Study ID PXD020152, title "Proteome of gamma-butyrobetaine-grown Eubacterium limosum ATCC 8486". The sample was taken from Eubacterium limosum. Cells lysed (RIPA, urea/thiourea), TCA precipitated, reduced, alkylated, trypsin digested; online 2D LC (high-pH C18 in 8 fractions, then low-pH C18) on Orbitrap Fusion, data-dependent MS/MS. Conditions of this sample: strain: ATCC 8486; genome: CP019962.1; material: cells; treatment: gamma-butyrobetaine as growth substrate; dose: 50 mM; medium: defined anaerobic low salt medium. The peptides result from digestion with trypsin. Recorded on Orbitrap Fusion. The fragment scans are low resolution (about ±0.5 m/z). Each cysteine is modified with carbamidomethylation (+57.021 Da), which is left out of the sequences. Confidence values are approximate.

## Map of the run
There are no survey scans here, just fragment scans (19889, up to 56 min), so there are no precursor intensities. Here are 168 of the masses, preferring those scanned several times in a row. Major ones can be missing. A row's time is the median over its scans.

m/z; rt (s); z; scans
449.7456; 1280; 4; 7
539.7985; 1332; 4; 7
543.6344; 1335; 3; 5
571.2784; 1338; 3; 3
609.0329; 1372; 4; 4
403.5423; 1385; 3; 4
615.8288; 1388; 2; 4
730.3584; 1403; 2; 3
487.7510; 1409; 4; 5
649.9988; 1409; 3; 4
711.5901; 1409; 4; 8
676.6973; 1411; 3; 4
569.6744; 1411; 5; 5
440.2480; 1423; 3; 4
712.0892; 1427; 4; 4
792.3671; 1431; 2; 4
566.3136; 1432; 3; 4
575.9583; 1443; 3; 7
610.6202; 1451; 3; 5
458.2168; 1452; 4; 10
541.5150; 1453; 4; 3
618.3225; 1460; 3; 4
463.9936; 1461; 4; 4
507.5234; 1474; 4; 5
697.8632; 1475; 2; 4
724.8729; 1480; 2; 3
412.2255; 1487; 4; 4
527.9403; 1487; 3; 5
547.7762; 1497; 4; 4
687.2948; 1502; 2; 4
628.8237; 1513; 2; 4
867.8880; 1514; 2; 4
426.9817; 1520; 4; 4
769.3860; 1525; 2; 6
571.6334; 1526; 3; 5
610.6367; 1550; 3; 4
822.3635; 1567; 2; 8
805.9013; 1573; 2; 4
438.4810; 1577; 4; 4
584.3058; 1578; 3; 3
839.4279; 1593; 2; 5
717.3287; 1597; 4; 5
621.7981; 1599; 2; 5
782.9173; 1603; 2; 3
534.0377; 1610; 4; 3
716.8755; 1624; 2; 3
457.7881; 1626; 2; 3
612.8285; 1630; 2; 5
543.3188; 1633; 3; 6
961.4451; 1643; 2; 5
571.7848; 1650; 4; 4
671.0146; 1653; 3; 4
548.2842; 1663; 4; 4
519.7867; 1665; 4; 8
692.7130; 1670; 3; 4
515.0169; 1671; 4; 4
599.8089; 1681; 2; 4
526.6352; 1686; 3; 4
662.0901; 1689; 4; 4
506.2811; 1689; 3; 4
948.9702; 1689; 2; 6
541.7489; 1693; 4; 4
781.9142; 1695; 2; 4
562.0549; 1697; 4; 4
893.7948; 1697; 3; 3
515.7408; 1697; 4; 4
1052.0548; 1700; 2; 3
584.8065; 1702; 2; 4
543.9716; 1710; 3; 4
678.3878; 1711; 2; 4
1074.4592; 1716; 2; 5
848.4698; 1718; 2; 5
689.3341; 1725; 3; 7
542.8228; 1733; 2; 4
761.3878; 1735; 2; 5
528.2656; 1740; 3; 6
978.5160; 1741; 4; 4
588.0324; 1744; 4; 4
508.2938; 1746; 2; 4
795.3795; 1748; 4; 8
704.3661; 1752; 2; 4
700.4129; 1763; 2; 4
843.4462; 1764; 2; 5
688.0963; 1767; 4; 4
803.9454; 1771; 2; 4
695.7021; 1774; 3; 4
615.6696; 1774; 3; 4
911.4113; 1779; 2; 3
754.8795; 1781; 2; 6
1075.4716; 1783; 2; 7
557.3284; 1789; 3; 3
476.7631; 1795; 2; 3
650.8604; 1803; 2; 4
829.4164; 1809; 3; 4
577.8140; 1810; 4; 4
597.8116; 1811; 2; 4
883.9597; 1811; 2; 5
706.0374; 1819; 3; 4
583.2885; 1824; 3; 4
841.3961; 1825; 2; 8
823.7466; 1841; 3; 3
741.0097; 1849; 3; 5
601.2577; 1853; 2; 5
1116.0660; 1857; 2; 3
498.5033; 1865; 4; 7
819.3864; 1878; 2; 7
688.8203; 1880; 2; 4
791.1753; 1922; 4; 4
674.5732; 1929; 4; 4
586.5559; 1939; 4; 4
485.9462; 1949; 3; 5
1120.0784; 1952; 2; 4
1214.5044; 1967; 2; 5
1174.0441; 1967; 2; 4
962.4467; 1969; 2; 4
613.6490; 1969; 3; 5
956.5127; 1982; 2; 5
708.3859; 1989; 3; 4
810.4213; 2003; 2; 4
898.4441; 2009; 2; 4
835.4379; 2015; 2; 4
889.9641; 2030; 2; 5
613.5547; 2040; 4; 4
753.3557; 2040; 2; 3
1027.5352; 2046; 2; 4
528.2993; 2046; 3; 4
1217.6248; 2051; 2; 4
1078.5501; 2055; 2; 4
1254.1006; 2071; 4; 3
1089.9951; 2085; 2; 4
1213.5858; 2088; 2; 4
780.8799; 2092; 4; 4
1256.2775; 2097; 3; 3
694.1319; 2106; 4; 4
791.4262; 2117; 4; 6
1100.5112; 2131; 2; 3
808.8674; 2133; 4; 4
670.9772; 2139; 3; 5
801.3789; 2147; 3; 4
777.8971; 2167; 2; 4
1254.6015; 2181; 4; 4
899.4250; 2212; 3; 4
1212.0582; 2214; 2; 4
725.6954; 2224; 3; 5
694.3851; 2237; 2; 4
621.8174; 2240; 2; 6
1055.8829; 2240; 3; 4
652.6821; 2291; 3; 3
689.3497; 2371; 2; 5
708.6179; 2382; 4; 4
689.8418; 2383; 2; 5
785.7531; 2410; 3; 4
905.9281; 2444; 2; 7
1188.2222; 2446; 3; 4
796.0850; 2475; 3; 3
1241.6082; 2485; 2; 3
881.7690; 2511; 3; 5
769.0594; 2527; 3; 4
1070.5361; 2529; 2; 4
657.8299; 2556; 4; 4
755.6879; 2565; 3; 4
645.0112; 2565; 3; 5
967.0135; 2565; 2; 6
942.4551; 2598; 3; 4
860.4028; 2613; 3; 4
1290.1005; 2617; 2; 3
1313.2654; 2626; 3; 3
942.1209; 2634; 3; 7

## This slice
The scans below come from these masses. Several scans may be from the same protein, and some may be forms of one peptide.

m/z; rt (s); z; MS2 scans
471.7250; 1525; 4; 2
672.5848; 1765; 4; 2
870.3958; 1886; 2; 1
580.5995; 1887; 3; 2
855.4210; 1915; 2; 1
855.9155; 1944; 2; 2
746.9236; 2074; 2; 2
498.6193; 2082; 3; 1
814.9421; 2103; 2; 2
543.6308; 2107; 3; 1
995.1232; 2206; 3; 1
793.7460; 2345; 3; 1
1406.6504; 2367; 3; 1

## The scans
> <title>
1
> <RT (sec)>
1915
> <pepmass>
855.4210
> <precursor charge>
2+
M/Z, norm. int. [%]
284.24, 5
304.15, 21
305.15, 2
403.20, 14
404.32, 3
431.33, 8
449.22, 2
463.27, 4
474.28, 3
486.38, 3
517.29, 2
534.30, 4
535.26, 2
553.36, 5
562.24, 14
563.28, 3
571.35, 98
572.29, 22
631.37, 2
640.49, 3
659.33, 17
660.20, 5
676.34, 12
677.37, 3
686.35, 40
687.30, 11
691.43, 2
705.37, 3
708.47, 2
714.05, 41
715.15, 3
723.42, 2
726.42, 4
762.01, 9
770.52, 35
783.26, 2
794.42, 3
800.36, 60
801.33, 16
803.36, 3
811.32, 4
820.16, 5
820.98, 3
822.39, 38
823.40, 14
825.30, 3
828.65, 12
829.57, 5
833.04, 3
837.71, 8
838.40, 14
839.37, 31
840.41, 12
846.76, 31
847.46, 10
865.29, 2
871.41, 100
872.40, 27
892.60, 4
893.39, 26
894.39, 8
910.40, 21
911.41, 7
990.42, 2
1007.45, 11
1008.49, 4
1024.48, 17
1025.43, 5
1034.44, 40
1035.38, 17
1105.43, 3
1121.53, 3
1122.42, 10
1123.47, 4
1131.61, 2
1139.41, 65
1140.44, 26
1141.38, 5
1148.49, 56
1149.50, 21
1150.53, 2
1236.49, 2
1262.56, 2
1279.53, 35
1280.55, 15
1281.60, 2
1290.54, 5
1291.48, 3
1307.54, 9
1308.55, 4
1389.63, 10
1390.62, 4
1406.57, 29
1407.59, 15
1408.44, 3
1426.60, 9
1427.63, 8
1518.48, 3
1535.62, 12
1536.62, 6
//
Assigned peaks:
304.15 → y2
403.20 → y3
474.28 → y4
571.35 → y5
686.35 → y6
800.36 → y7
871.41 → y8
1034.44 → y9
1148.49 → y10
1279.53 → y11
1426.60 → y12
714.05 → y12++
770.52 → y13++
284.24 → b3
431.33 → b4
562.24 → b5
676.34 → b6
839.37 → b7
910.40 → b8
1024.48 → b9
1139.41 → b10
1236.49 → b11
1307.54 → b12
1406.57 → b13
1535.62 → b14
553.36 → y5-H2O
783.26 → y7-NH3
1262.56 → y11-NH3
659.33 → b6-NH3
822.39 → b7-NH3
893.39 → b8-NH3
1007.45 → b9-NH3
1121.53 → b10-H2O
1122.42 → b10-NH3
1290.54 → b12-NH3
1389.63 → b13-NH3
534.30 → a5
846.76 → p-H2O++
404.32 → y3 13C
563.28 → b5 13C
572.29 → y5 13C
660.20 → b6-NH3 13C
677.37 → b6 13C
687.30 → y6 13C
801.33 → y7 13C
823.40 → b7-NH3 13C
840.41 → b7 13C
872.40 → y8 13C
894.39 → b8-NH3 13C
911.41 → b8 13C
1008.49 → b9-NH3 13C
1025.43 → b9 13C
1035.38 → y9 13C
1123.47 → b10-NH3 13C
1140.44 → b10 13C
1149.50 → y10 13C
1280.55 → y11 13C
1291.48 → b12-NH3 13C
1308.55 → b12 13C
1390.62 → b13-NH3 13C
1407.59 → b13 13C
1427.63 → y12 13C
1536.62 → b14 13C
Matches:
* AVLFMNYANDPAVER (confidence 99%)

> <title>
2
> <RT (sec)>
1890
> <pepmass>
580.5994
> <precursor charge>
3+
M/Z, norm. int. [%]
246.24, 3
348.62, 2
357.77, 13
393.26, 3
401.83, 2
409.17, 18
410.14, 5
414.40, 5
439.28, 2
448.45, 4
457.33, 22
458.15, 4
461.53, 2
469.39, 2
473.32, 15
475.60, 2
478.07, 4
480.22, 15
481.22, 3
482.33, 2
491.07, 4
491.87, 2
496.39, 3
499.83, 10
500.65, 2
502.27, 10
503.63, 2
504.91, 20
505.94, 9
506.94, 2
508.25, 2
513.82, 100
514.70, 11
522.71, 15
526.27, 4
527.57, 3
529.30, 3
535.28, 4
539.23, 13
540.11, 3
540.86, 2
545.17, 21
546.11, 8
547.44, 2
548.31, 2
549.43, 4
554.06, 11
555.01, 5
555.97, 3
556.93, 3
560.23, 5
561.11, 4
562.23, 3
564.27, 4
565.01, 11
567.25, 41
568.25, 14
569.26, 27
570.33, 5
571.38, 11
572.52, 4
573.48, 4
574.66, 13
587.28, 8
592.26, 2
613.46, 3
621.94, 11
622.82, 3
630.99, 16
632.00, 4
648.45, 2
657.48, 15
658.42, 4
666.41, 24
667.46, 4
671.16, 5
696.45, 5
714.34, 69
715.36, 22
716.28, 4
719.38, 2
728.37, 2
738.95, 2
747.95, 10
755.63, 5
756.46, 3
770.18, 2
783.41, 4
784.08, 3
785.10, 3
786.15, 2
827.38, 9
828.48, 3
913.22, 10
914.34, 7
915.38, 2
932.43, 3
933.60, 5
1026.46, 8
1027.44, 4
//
Assigned peaks:
246.24 → y2
409.17 → y3
480.22 → y4
567.25 → y5
714.34 → y6
357.77 → y6++
827.38 → y7
671.16 → b6
913.22 → b8
457.33 → b8++
1026.46 → b9
513.82 → b9++
630.99 → b11++
666.41 → b12++
747.95 → b13++
504.91 → b9-H2O++
621.94 → b11-H2O++
657.48 → b12-H2O++
574.66 → p-H2O+++
410.14 → y3 13C
481.22 → y4 13C
568.25 → y5 13C
715.36 → y6 13C
828.48 → y7 13C
914.34 → b8 13C
1027.44 → b9 13C
Matches:
* DHADTMNQLFSAYAR (confidence 99%)

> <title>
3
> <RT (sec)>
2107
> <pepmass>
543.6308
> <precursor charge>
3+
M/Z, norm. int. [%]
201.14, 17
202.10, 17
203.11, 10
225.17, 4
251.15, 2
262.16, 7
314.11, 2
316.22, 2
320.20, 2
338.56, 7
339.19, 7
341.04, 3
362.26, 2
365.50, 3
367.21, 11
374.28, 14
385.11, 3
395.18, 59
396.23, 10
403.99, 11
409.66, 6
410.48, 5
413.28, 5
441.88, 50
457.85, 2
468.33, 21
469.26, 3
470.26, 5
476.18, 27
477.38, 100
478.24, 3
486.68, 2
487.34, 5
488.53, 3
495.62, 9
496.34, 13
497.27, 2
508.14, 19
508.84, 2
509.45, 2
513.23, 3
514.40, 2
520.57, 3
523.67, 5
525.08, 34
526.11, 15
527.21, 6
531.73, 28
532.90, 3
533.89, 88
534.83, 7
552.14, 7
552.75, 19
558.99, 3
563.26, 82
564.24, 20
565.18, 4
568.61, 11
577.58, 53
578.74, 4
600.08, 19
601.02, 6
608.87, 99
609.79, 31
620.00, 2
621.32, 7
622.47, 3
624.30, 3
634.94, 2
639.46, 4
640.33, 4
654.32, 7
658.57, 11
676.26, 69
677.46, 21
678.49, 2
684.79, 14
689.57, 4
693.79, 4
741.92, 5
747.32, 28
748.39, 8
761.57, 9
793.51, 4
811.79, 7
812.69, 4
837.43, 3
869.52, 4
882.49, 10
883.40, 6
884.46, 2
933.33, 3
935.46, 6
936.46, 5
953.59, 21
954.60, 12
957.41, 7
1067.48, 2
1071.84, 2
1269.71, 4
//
Assigned peaks:
262.16 → y2
476.18 → y4
563.26 → y5
676.26 → y6
747.32 → y7
374.28 → y7++
409.66 → y8++
933.33 → y9
495.62 → y10++
552.75 → y11++
608.87 → y12++
658.57 → y13++
693.79 → y14++
314.11 → b3
413.28 → b4
639.46 → b6
882.49 → b9
441.88 → b9++
953.59 → b10
477.38 → b10++
533.89 → b11++
577.58 → b12++
395.18 → b4-H2O
621.32 → b6-H2O
935.46 → b10-H2O
468.33 → b10-H2O++
525.08 → b11-H2O++
684.79 → b14++ or y14-H2O++
396.23 → b4-H2O 13C
564.24 → y5 13C
622.47 → b6-H2O 13C
677.46 → y6 13C
748.39 → y7 13C
883.40 → b9 13C
936.46 → b10-H2O 13C
954.60 → b10 13C
Matches:
* ELAVILGDAALSDVDK (confidence 99%)

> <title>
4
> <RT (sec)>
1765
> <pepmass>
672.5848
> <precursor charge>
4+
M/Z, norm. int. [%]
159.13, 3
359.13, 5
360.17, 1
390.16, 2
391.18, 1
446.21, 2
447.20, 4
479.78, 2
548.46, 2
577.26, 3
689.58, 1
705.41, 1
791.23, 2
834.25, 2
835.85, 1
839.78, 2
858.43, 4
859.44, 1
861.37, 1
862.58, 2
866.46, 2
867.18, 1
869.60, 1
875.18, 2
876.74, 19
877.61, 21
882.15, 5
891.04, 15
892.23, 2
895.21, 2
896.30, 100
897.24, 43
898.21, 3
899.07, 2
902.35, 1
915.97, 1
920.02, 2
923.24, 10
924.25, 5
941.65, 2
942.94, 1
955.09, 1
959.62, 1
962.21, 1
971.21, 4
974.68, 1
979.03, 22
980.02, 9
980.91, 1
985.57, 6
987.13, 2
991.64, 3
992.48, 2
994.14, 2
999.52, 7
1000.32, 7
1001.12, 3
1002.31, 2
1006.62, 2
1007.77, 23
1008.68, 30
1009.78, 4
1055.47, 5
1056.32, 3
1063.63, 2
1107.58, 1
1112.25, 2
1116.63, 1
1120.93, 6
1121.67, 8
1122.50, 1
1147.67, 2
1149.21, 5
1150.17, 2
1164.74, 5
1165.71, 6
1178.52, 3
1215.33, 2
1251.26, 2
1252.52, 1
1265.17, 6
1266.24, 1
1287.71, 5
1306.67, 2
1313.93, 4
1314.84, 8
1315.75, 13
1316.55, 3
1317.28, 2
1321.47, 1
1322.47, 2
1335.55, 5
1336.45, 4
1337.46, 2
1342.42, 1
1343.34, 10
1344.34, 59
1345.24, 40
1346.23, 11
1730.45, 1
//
Assigned peaks: none made
Matches: none found

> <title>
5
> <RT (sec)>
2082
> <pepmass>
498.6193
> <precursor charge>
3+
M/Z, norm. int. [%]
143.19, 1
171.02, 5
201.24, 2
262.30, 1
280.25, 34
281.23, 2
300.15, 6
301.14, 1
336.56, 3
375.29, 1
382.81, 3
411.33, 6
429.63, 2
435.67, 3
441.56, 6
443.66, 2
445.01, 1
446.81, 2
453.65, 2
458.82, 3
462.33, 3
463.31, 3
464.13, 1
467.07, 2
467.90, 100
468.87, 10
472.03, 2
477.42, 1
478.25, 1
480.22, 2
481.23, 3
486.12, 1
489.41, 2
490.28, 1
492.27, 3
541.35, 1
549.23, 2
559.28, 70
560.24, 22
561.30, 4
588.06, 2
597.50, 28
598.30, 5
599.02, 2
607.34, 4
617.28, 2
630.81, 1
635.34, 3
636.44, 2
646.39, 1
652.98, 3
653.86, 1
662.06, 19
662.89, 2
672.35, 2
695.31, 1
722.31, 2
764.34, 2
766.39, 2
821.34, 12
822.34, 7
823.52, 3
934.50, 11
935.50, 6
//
Assigned peaks:
462.33 → y4
559.28 → y5
280.25 → y5++
672.35 → y6
443.66 → y8++
597.50 → y11++
662.06 → y12++
171.02 → b2
300.15 → b3
607.34 → b6
821.34 → b8
411.33 → b8++
934.50 → b9
467.90 → b9++
652.98 → y12-H2O++
458.82 → b9-H2O++
560.24 → y5 13C
822.34 → b8 13C
935.50 → b9 13C
Matches:
* GIEPPIDVLPSLSR selected as M+1 (confidence 99%)

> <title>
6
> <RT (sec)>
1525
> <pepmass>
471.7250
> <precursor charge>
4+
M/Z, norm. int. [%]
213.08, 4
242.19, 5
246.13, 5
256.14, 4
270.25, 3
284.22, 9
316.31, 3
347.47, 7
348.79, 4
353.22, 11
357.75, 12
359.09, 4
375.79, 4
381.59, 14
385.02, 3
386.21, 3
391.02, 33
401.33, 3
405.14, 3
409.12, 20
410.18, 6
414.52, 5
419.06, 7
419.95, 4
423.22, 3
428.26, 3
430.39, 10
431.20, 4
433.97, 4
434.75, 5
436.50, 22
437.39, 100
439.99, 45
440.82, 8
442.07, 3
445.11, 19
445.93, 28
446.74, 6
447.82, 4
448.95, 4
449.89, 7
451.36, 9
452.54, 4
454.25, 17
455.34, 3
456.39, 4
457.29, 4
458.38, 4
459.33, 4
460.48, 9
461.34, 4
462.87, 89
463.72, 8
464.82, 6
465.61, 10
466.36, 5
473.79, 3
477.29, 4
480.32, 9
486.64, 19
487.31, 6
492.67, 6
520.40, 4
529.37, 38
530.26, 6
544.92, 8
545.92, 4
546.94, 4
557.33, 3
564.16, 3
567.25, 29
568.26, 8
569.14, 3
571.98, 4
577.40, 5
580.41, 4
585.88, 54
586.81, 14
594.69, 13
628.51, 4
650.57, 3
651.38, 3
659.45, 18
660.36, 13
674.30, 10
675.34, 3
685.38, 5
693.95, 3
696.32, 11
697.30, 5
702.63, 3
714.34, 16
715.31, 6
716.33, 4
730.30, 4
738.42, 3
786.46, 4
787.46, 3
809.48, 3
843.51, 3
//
Against scan 2, the neutral mass is about 144.09 Da heavier. Shared peaks include that scan's y2, y3, y4, y6 and y6++. Moved by the same mass, divided by the ion's charge: that scan's b8++ to 529.37 (b9++ here), b9++ to 585.88 (b10++ here).
Assigned peaks:
246.13 → y2
409.12 → y3
480.32 → y4
714.34 → y6
357.75 → y6++
465.61 → b8++
529.37 → b9++
585.88 → b10++
391.02 → b10+++
439.99 → b11+++
696.32 → y6-H2O
353.22 → a3
284.22 → b5++ or y5++
567.25 → y5 or b5
659.45 → y11++ or b11++
410.18 → y3 13C
715.31 → y6 13C
Matches:
* KDHADTM(+15.99)NQLFSAYAR (confidence 99%)

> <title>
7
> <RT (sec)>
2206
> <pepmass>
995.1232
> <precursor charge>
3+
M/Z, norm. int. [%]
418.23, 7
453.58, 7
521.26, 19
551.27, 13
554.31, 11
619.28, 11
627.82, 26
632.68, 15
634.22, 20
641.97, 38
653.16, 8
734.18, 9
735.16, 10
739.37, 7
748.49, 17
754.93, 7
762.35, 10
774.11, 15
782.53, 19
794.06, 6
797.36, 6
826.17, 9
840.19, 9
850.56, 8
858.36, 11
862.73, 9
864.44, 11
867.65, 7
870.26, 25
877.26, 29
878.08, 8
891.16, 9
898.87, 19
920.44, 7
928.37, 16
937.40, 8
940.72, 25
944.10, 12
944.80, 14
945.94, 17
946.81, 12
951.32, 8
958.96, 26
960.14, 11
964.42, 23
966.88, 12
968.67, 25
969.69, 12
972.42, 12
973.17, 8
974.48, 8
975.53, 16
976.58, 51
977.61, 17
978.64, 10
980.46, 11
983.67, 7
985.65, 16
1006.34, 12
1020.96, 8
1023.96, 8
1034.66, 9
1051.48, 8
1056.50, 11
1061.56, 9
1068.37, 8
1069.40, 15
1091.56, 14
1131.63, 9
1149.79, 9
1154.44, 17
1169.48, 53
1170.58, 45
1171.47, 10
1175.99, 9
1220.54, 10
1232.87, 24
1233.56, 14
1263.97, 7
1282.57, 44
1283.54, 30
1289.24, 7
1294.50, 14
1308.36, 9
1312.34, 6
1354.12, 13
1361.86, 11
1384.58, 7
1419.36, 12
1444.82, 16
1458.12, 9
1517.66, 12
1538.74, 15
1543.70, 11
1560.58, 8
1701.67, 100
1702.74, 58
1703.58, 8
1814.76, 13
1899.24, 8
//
Assigned peaks:
521.26 → y4
634.22 → y5
976.58 → y8
1220.54 → y10
1517.66 → y13
1701.67 → y15
1814.76 → y16
762.35 → b6
877.26 → b7
1006.34 → b8
1169.48 → b9
1282.57 → b10
641.97 → b10++
782.53 → b13++
1061.56 → b18++
1175.99 → b20++
1354.12 → b23++
878.08 → b7 13C
977.61 → y8 13C
1170.58 → b9 13C
1283.54 → b10 13C
1702.74 → y15 13C
Matches:
* IKDEYIDEYIPSPLSEDNDIIDEEE (confidence 99%)

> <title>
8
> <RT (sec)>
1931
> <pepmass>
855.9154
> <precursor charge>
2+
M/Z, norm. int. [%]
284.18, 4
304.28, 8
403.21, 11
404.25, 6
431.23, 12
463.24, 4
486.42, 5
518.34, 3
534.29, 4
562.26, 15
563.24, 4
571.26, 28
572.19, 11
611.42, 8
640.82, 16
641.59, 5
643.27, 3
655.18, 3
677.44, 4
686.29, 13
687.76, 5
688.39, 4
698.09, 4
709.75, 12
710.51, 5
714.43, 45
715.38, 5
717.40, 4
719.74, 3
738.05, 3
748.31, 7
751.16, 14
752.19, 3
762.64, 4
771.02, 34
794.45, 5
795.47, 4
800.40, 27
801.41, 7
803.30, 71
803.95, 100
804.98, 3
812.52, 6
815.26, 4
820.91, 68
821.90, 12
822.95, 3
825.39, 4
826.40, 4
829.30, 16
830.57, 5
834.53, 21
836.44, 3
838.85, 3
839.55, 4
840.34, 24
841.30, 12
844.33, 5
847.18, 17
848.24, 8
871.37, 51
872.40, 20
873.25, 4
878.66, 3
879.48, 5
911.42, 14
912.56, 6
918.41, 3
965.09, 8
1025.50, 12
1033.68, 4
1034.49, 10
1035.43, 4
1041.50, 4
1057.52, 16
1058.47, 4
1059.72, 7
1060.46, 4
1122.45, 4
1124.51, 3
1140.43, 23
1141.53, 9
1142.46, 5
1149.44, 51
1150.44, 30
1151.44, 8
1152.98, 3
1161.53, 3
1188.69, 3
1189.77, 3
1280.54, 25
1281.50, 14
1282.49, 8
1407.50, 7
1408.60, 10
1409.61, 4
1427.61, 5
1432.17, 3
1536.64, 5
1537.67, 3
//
Compared with scan 1, this peptide measures about 0.99 Da heavier. Shared peaks include that scan's b5, y3, y5, y6, y7, y8, y9 and y12++.
Assigned peaks:
403.21 → y3
571.26 → y5
686.29 → y6
800.40 → y7
871.37 → y8
1034.49 → y9
1149.44 → y10
1280.54 → y11
640.82 → y11++
1427.61 → y12
714.43 → y12++
771.02 → y13++
284.18 → b3
431.23 → b4
562.26 → b5
840.34 → b7
911.42 → b8
1025.50 → b9
1140.43 → b10
1536.64 → b14
1122.45 → b10-H2O
534.29 → a5
847.18 → p-H2O++
563.24 → b5 13C
572.19 → y5 13C
801.41 → y7 13C
841.30 → b7 13C
872.40 → y8 13C
912.56 → b8 13C
1035.43 → y9 13C
1141.53 → b10 13C
1150.44 → y10 13C
1281.50 → y11 13C
1537.67 → b14 13C
Matches:
* AVLFMN(+0.98)YANDPAVER (confidence 98%)

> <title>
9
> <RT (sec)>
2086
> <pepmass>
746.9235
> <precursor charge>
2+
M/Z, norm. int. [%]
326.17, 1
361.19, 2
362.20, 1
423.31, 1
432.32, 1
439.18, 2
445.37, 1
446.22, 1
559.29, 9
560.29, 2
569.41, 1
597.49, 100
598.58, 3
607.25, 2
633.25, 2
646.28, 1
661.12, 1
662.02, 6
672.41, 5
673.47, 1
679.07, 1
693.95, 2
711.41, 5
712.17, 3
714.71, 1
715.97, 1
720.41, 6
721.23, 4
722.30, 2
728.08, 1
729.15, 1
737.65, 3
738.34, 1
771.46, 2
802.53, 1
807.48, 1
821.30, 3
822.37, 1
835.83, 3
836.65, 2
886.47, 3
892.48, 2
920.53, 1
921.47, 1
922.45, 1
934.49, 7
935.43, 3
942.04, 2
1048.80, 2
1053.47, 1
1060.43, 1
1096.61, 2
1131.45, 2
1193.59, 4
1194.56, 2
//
Assigned peaks:
559.29 → y5
672.41 → y6
771.46 → y7
886.47 → y8
1193.59 → y11
597.49 → y11++
662.02 → y12++
821.30 → b8
934.49 → b9
560.29 → y5 13C
673.47 → y6 13C
822.37 → b8 13C
935.43 → b9 13C
1194.56 → y11 13C
Matches:
* GIEPPIDVLPSLSR (confidence 99%)

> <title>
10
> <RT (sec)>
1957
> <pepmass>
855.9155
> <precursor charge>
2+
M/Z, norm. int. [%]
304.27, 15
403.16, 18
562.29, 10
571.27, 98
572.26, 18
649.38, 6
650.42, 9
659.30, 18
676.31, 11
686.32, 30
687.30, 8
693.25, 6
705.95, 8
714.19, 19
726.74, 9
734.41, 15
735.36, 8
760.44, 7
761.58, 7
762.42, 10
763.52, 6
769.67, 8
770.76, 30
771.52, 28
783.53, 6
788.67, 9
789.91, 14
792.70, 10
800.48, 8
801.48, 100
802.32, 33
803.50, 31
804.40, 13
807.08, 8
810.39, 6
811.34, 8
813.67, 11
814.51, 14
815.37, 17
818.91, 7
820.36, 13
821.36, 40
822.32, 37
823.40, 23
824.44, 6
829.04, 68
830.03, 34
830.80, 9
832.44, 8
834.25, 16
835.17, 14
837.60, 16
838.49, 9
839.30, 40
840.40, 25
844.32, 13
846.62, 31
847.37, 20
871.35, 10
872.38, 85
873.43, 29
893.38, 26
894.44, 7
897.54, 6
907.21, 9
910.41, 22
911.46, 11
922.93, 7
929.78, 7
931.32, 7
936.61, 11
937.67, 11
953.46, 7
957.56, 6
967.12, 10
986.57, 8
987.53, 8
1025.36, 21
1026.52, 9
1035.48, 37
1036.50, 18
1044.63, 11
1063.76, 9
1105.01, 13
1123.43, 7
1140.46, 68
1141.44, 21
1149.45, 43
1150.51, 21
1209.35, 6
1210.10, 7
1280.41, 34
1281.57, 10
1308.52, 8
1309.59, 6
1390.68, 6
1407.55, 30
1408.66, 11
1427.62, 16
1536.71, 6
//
The same precursor as scan 8 and at about the same time. A modification may sit on another residue here, which would move the fragments between the two sites. The peaks in common include that scan's y3, y5, y6, y10, y11, y12, y12++ and y13++.
Assigned peaks:
304.27 → y2
403.16 → y3
571.27 → y5
686.32 → y6
801.48 → y7
872.38 → y8
1035.48 → y9
1149.45 → y10
1280.41 → y11
1427.62 → y12
714.19 → y12++
770.76 → y13++
820.36 → y14++
562.29 → b5
676.31 → b6
839.30 → b7
910.41 → b8
1025.36 → b9
1140.46 → b10
1308.52 → b12
1407.55 → b13
1536.71 → b14
659.30 → b6-NH3
821.36 → b7-H2O
893.38 → b8-NH3
1123.43 → b10-NH3
1390.68 → b13-NH3
846.62 → p-H2O++
572.26 → y5 13C
687.30 → y6 13C
802.32 → y7 13C
840.40 → b7 13C
873.43 → y8 13C
894.44 → b8-NH3 13C
911.46 → b8 13C
1026.52 → b9 13C
1036.50 → y9 13C
1141.44 → b10 13C
1150.51 → y10 13C
1281.57 → y11 13C
1309.59 → b12 13C
1408.66 → b13 13C
Matches:
* AVLFMNYAN(+0.98)DPAVER (confidence 95%)

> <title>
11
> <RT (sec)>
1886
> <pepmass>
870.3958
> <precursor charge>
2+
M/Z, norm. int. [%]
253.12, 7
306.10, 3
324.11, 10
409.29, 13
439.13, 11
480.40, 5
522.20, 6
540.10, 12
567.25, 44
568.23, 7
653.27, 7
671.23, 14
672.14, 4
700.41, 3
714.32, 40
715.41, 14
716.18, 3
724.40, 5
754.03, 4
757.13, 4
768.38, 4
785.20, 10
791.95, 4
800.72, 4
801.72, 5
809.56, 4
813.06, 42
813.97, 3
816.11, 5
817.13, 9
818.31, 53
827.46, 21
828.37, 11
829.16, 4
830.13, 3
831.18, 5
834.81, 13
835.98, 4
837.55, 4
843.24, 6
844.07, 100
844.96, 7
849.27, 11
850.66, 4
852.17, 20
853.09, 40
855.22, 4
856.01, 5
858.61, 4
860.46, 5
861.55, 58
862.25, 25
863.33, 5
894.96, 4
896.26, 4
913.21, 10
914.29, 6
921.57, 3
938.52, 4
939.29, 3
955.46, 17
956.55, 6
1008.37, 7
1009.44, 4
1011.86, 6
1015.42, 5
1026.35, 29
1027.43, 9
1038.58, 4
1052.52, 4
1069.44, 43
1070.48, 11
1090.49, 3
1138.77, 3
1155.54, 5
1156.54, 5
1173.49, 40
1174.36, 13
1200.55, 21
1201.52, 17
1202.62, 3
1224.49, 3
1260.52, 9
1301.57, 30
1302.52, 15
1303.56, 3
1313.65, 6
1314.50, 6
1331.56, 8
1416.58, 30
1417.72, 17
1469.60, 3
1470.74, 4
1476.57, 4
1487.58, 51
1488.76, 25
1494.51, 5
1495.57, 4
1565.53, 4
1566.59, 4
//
Same neutral mass as scan 2, in a different charge state and at about the same time. The peaks in common include scan 2's b6, b8, b9, y3, y5, y6 and y7.
Assigned peaks:
409.29 → y3
567.25 → y5
714.32 → y6
827.46 → y7
955.46 → y8
1069.44 → y9
1200.55 → y10
1301.57 → y11
1416.58 → y12
1487.58 → y13
813.06 → y14++
253.12 → b2
324.11 → b3
439.13 → b4
540.10 → b5
671.23 → b6
785.20 → b7
913.21 → b8
1026.35 → b9
1173.49 → b10
1260.52 → b11
1331.56 → b12
1494.51 → b13
1565.53 → b14
938.52 → y8-NH3
1052.52 → y9-NH3
1469.60 → y13-H2O
306.10 → b3-H2O
522.20 → b5-H2O
653.27 → b6-H2O
896.26 → b8-NH3
1008.37 → b9-H2O
1155.54 → b10-H2O
1314.50 → b12-NH3
1476.57 → b13-H2O
861.55 → p-H2O++
568.23 → y5 13C
672.14 → b6 13C
715.41 → y6 13C
828.37 → y7 13C
914.29 → b8 13C
956.55 → y8 13C
1027.43 → b9 13C
1070.48 → y9 13C
1174.36 → b10 13C
1201.52 → y10 13C
1302.52 → y11 13C
1417.72 → y12 13C
1488.76 → y13 13C
1495.57 → b13 13C
1566.59 → b14 13C
Matches:
* DHADTMNQLFSAYAR (confidence 99%)

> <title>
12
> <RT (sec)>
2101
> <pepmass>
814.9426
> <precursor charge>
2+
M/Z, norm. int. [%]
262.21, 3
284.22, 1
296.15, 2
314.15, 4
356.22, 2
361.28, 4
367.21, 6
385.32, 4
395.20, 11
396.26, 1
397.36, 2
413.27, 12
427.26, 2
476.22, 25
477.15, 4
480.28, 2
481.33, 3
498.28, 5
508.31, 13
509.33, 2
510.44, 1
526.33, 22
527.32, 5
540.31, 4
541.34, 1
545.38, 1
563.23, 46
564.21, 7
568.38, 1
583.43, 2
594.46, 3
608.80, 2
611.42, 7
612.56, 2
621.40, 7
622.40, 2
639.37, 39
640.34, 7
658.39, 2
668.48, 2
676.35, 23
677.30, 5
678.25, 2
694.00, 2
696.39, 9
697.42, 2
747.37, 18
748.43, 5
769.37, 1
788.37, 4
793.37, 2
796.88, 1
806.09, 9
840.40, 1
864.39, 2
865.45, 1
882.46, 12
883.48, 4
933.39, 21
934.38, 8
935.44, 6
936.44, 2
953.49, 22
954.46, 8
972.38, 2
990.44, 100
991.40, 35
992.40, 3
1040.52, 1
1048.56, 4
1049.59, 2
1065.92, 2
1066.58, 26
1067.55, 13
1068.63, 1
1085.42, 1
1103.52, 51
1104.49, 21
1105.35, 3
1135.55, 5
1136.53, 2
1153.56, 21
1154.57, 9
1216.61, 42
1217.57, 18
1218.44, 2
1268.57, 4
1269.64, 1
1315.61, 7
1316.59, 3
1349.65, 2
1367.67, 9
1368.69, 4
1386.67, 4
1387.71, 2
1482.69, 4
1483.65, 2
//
The same neutral mass as scan 3, at another charge and at about the same time. Shared peaks include that scan's b9, b10, y2, y4, y5, y6, y7 and y9.
Assigned peaks:
262.21 → y2
361.28 → y3
476.22 → y4
563.23 → y5
676.35 → y6
747.37 → y7
933.39 → y9
990.44 → y10
1103.52 → y11
1216.61 → y12
1315.61 → y13
1386.67 → y14
314.15 → b3
413.27 → b4
526.33 → b5
639.37 → b6
696.39 → b7
882.46 → b9
953.49 → b10
1066.58 → b11
1153.56 → b12
1268.57 → b13
1367.67 → b14
1482.69 → b15
972.38 → y10-H2O
395.20 → b4-H2O
508.31 → b5-H2O
621.40 → b6-H2O
864.39 → b9-H2O
1048.56 → b11-H2O
1135.55 → b12-H2O
385.32 → a4
498.28 → a5
611.42 → a6
806.09 → p-H2O++
396.26 → b4-H2O 13C
477.15 → y4 13C
509.33 → b5-H2O 13C
527.32 → b5 13C
564.21 → y5 13C
622.40 → b6-H2O 13C
640.34 → b6 13C
677.30 → y6 13C
697.42 → b7 13C
748.43 → y7 13C
865.45 → b9-H2O 13C
883.48 → b9 13C
934.38 → y9 13C
954.46 → b10 13C
991.40 → y10 13C
1049.59 → b11-H2O 13C
1067.55 → b11 13C
1104.49 → y11 13C
1136.53 → b12-H2O 13C
1154.57 → b12 13C
1217.57 → y12 13C
1269.64 → b13 13C
1316.59 → y13 13C
1387.71 → y14 13C
1483.65 → b15 13C
Matches:
* ELAVILGDAALSDVDK (confidence 99%)

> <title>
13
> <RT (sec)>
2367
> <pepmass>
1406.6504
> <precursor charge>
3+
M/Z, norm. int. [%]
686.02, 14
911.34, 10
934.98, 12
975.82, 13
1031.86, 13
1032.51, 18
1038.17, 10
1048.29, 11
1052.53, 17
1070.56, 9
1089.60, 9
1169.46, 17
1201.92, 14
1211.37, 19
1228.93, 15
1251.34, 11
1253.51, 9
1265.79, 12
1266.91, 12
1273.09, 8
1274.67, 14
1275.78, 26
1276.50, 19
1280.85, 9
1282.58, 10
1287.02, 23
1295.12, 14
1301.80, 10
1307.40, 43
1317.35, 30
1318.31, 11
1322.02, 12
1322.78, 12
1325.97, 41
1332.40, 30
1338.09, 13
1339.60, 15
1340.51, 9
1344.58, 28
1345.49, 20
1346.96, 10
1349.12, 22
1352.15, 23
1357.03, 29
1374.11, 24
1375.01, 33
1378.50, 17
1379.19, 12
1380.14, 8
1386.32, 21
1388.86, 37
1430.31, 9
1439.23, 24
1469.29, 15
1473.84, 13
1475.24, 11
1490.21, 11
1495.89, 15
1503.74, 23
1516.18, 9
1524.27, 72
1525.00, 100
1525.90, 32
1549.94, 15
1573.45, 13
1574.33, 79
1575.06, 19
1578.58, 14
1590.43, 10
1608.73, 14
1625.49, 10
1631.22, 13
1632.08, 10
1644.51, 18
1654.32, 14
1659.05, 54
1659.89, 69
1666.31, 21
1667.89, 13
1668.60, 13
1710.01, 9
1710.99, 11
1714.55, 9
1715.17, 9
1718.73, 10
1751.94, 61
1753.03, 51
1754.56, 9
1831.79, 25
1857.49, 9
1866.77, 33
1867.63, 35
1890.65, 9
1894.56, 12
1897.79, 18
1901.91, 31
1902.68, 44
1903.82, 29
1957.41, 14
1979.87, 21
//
Assigned peaks: none made
Matches: no peptide assigned

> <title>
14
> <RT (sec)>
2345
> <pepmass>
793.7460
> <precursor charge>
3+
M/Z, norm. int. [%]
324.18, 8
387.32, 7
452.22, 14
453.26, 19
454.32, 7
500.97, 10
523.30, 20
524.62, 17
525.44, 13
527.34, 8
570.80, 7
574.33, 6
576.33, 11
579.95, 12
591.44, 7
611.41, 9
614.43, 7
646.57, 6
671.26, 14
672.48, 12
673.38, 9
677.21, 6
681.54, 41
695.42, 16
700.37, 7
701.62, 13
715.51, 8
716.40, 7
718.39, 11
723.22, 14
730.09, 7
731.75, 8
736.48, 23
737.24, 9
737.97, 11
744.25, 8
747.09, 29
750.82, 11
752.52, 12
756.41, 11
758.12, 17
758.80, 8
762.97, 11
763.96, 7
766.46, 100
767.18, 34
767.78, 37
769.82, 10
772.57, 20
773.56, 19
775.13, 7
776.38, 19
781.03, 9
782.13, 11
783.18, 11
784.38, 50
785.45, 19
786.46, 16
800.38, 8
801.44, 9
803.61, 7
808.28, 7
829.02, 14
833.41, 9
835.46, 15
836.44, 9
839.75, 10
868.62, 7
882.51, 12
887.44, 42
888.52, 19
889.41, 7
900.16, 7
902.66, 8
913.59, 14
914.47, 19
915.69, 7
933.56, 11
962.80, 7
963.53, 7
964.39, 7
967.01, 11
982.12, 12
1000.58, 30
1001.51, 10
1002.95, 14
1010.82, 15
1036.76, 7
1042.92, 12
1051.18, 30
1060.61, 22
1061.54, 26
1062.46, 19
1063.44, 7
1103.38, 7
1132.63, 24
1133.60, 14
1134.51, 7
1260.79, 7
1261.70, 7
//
Assigned peaks:
387.32 → y3
715.51 → y6
887.44 → y8
1000.58 → y9
500.97 → y9++
579.95 → y11++
829.02 → y16++
902.66 → y17++
967.01 → y18++
1051.18 → y20++
1132.63 → y21++
576.33 → b5
723.22 → b6
964.39 → b8
611.41 → b11++
747.09 → b14++
681.54 → b13-H2O++
772.57 → y7 or y15++
888.52 → y8 13C
1001.51 → y9 13C
Matches:
* DYPAEFIQTGVSAIDGLNTLVR (confidence 99%)

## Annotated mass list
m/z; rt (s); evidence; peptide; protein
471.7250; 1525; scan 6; KDHADTM(+15.99)NQLFSAYAR; atpB
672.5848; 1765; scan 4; not assigned; -
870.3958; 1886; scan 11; DHADTMNQLFSAYAR; atpB
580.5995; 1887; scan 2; DHADTMNQLFSAYAR; atpB
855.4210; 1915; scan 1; AVLFMNYANDPAVER; atpB
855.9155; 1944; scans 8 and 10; AVLFMN(+0.98)YANDPAVER; atpB
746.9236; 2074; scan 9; GIEPPIDVLPSLSR; atpB
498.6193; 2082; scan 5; GIEPPIDVLPSLSR selected as M+1; atpB
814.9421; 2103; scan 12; ELAVILGDAALSDVDK; atpB
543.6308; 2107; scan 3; ELAVILGDAALSDVDK; atpB
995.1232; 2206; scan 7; IKDEYIDEYIPSPLSEDNDIIDEEE; atpB
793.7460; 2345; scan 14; DYPAEFIQTGVSAIDGLNTLVR; atpB
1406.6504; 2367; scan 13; not assigned; -

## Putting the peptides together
- Scans 1, 2, 3, 5, 6, 7, 8, 9, 10, 11, 12 and 14: 7 peptides of V-type ATP synthase beta chain (atpB, A0AAC9QWZ0). These scans cover residues 122-143, 207-221, 337-350, 363-378, 384-399 and 445-469 of its 469 residues.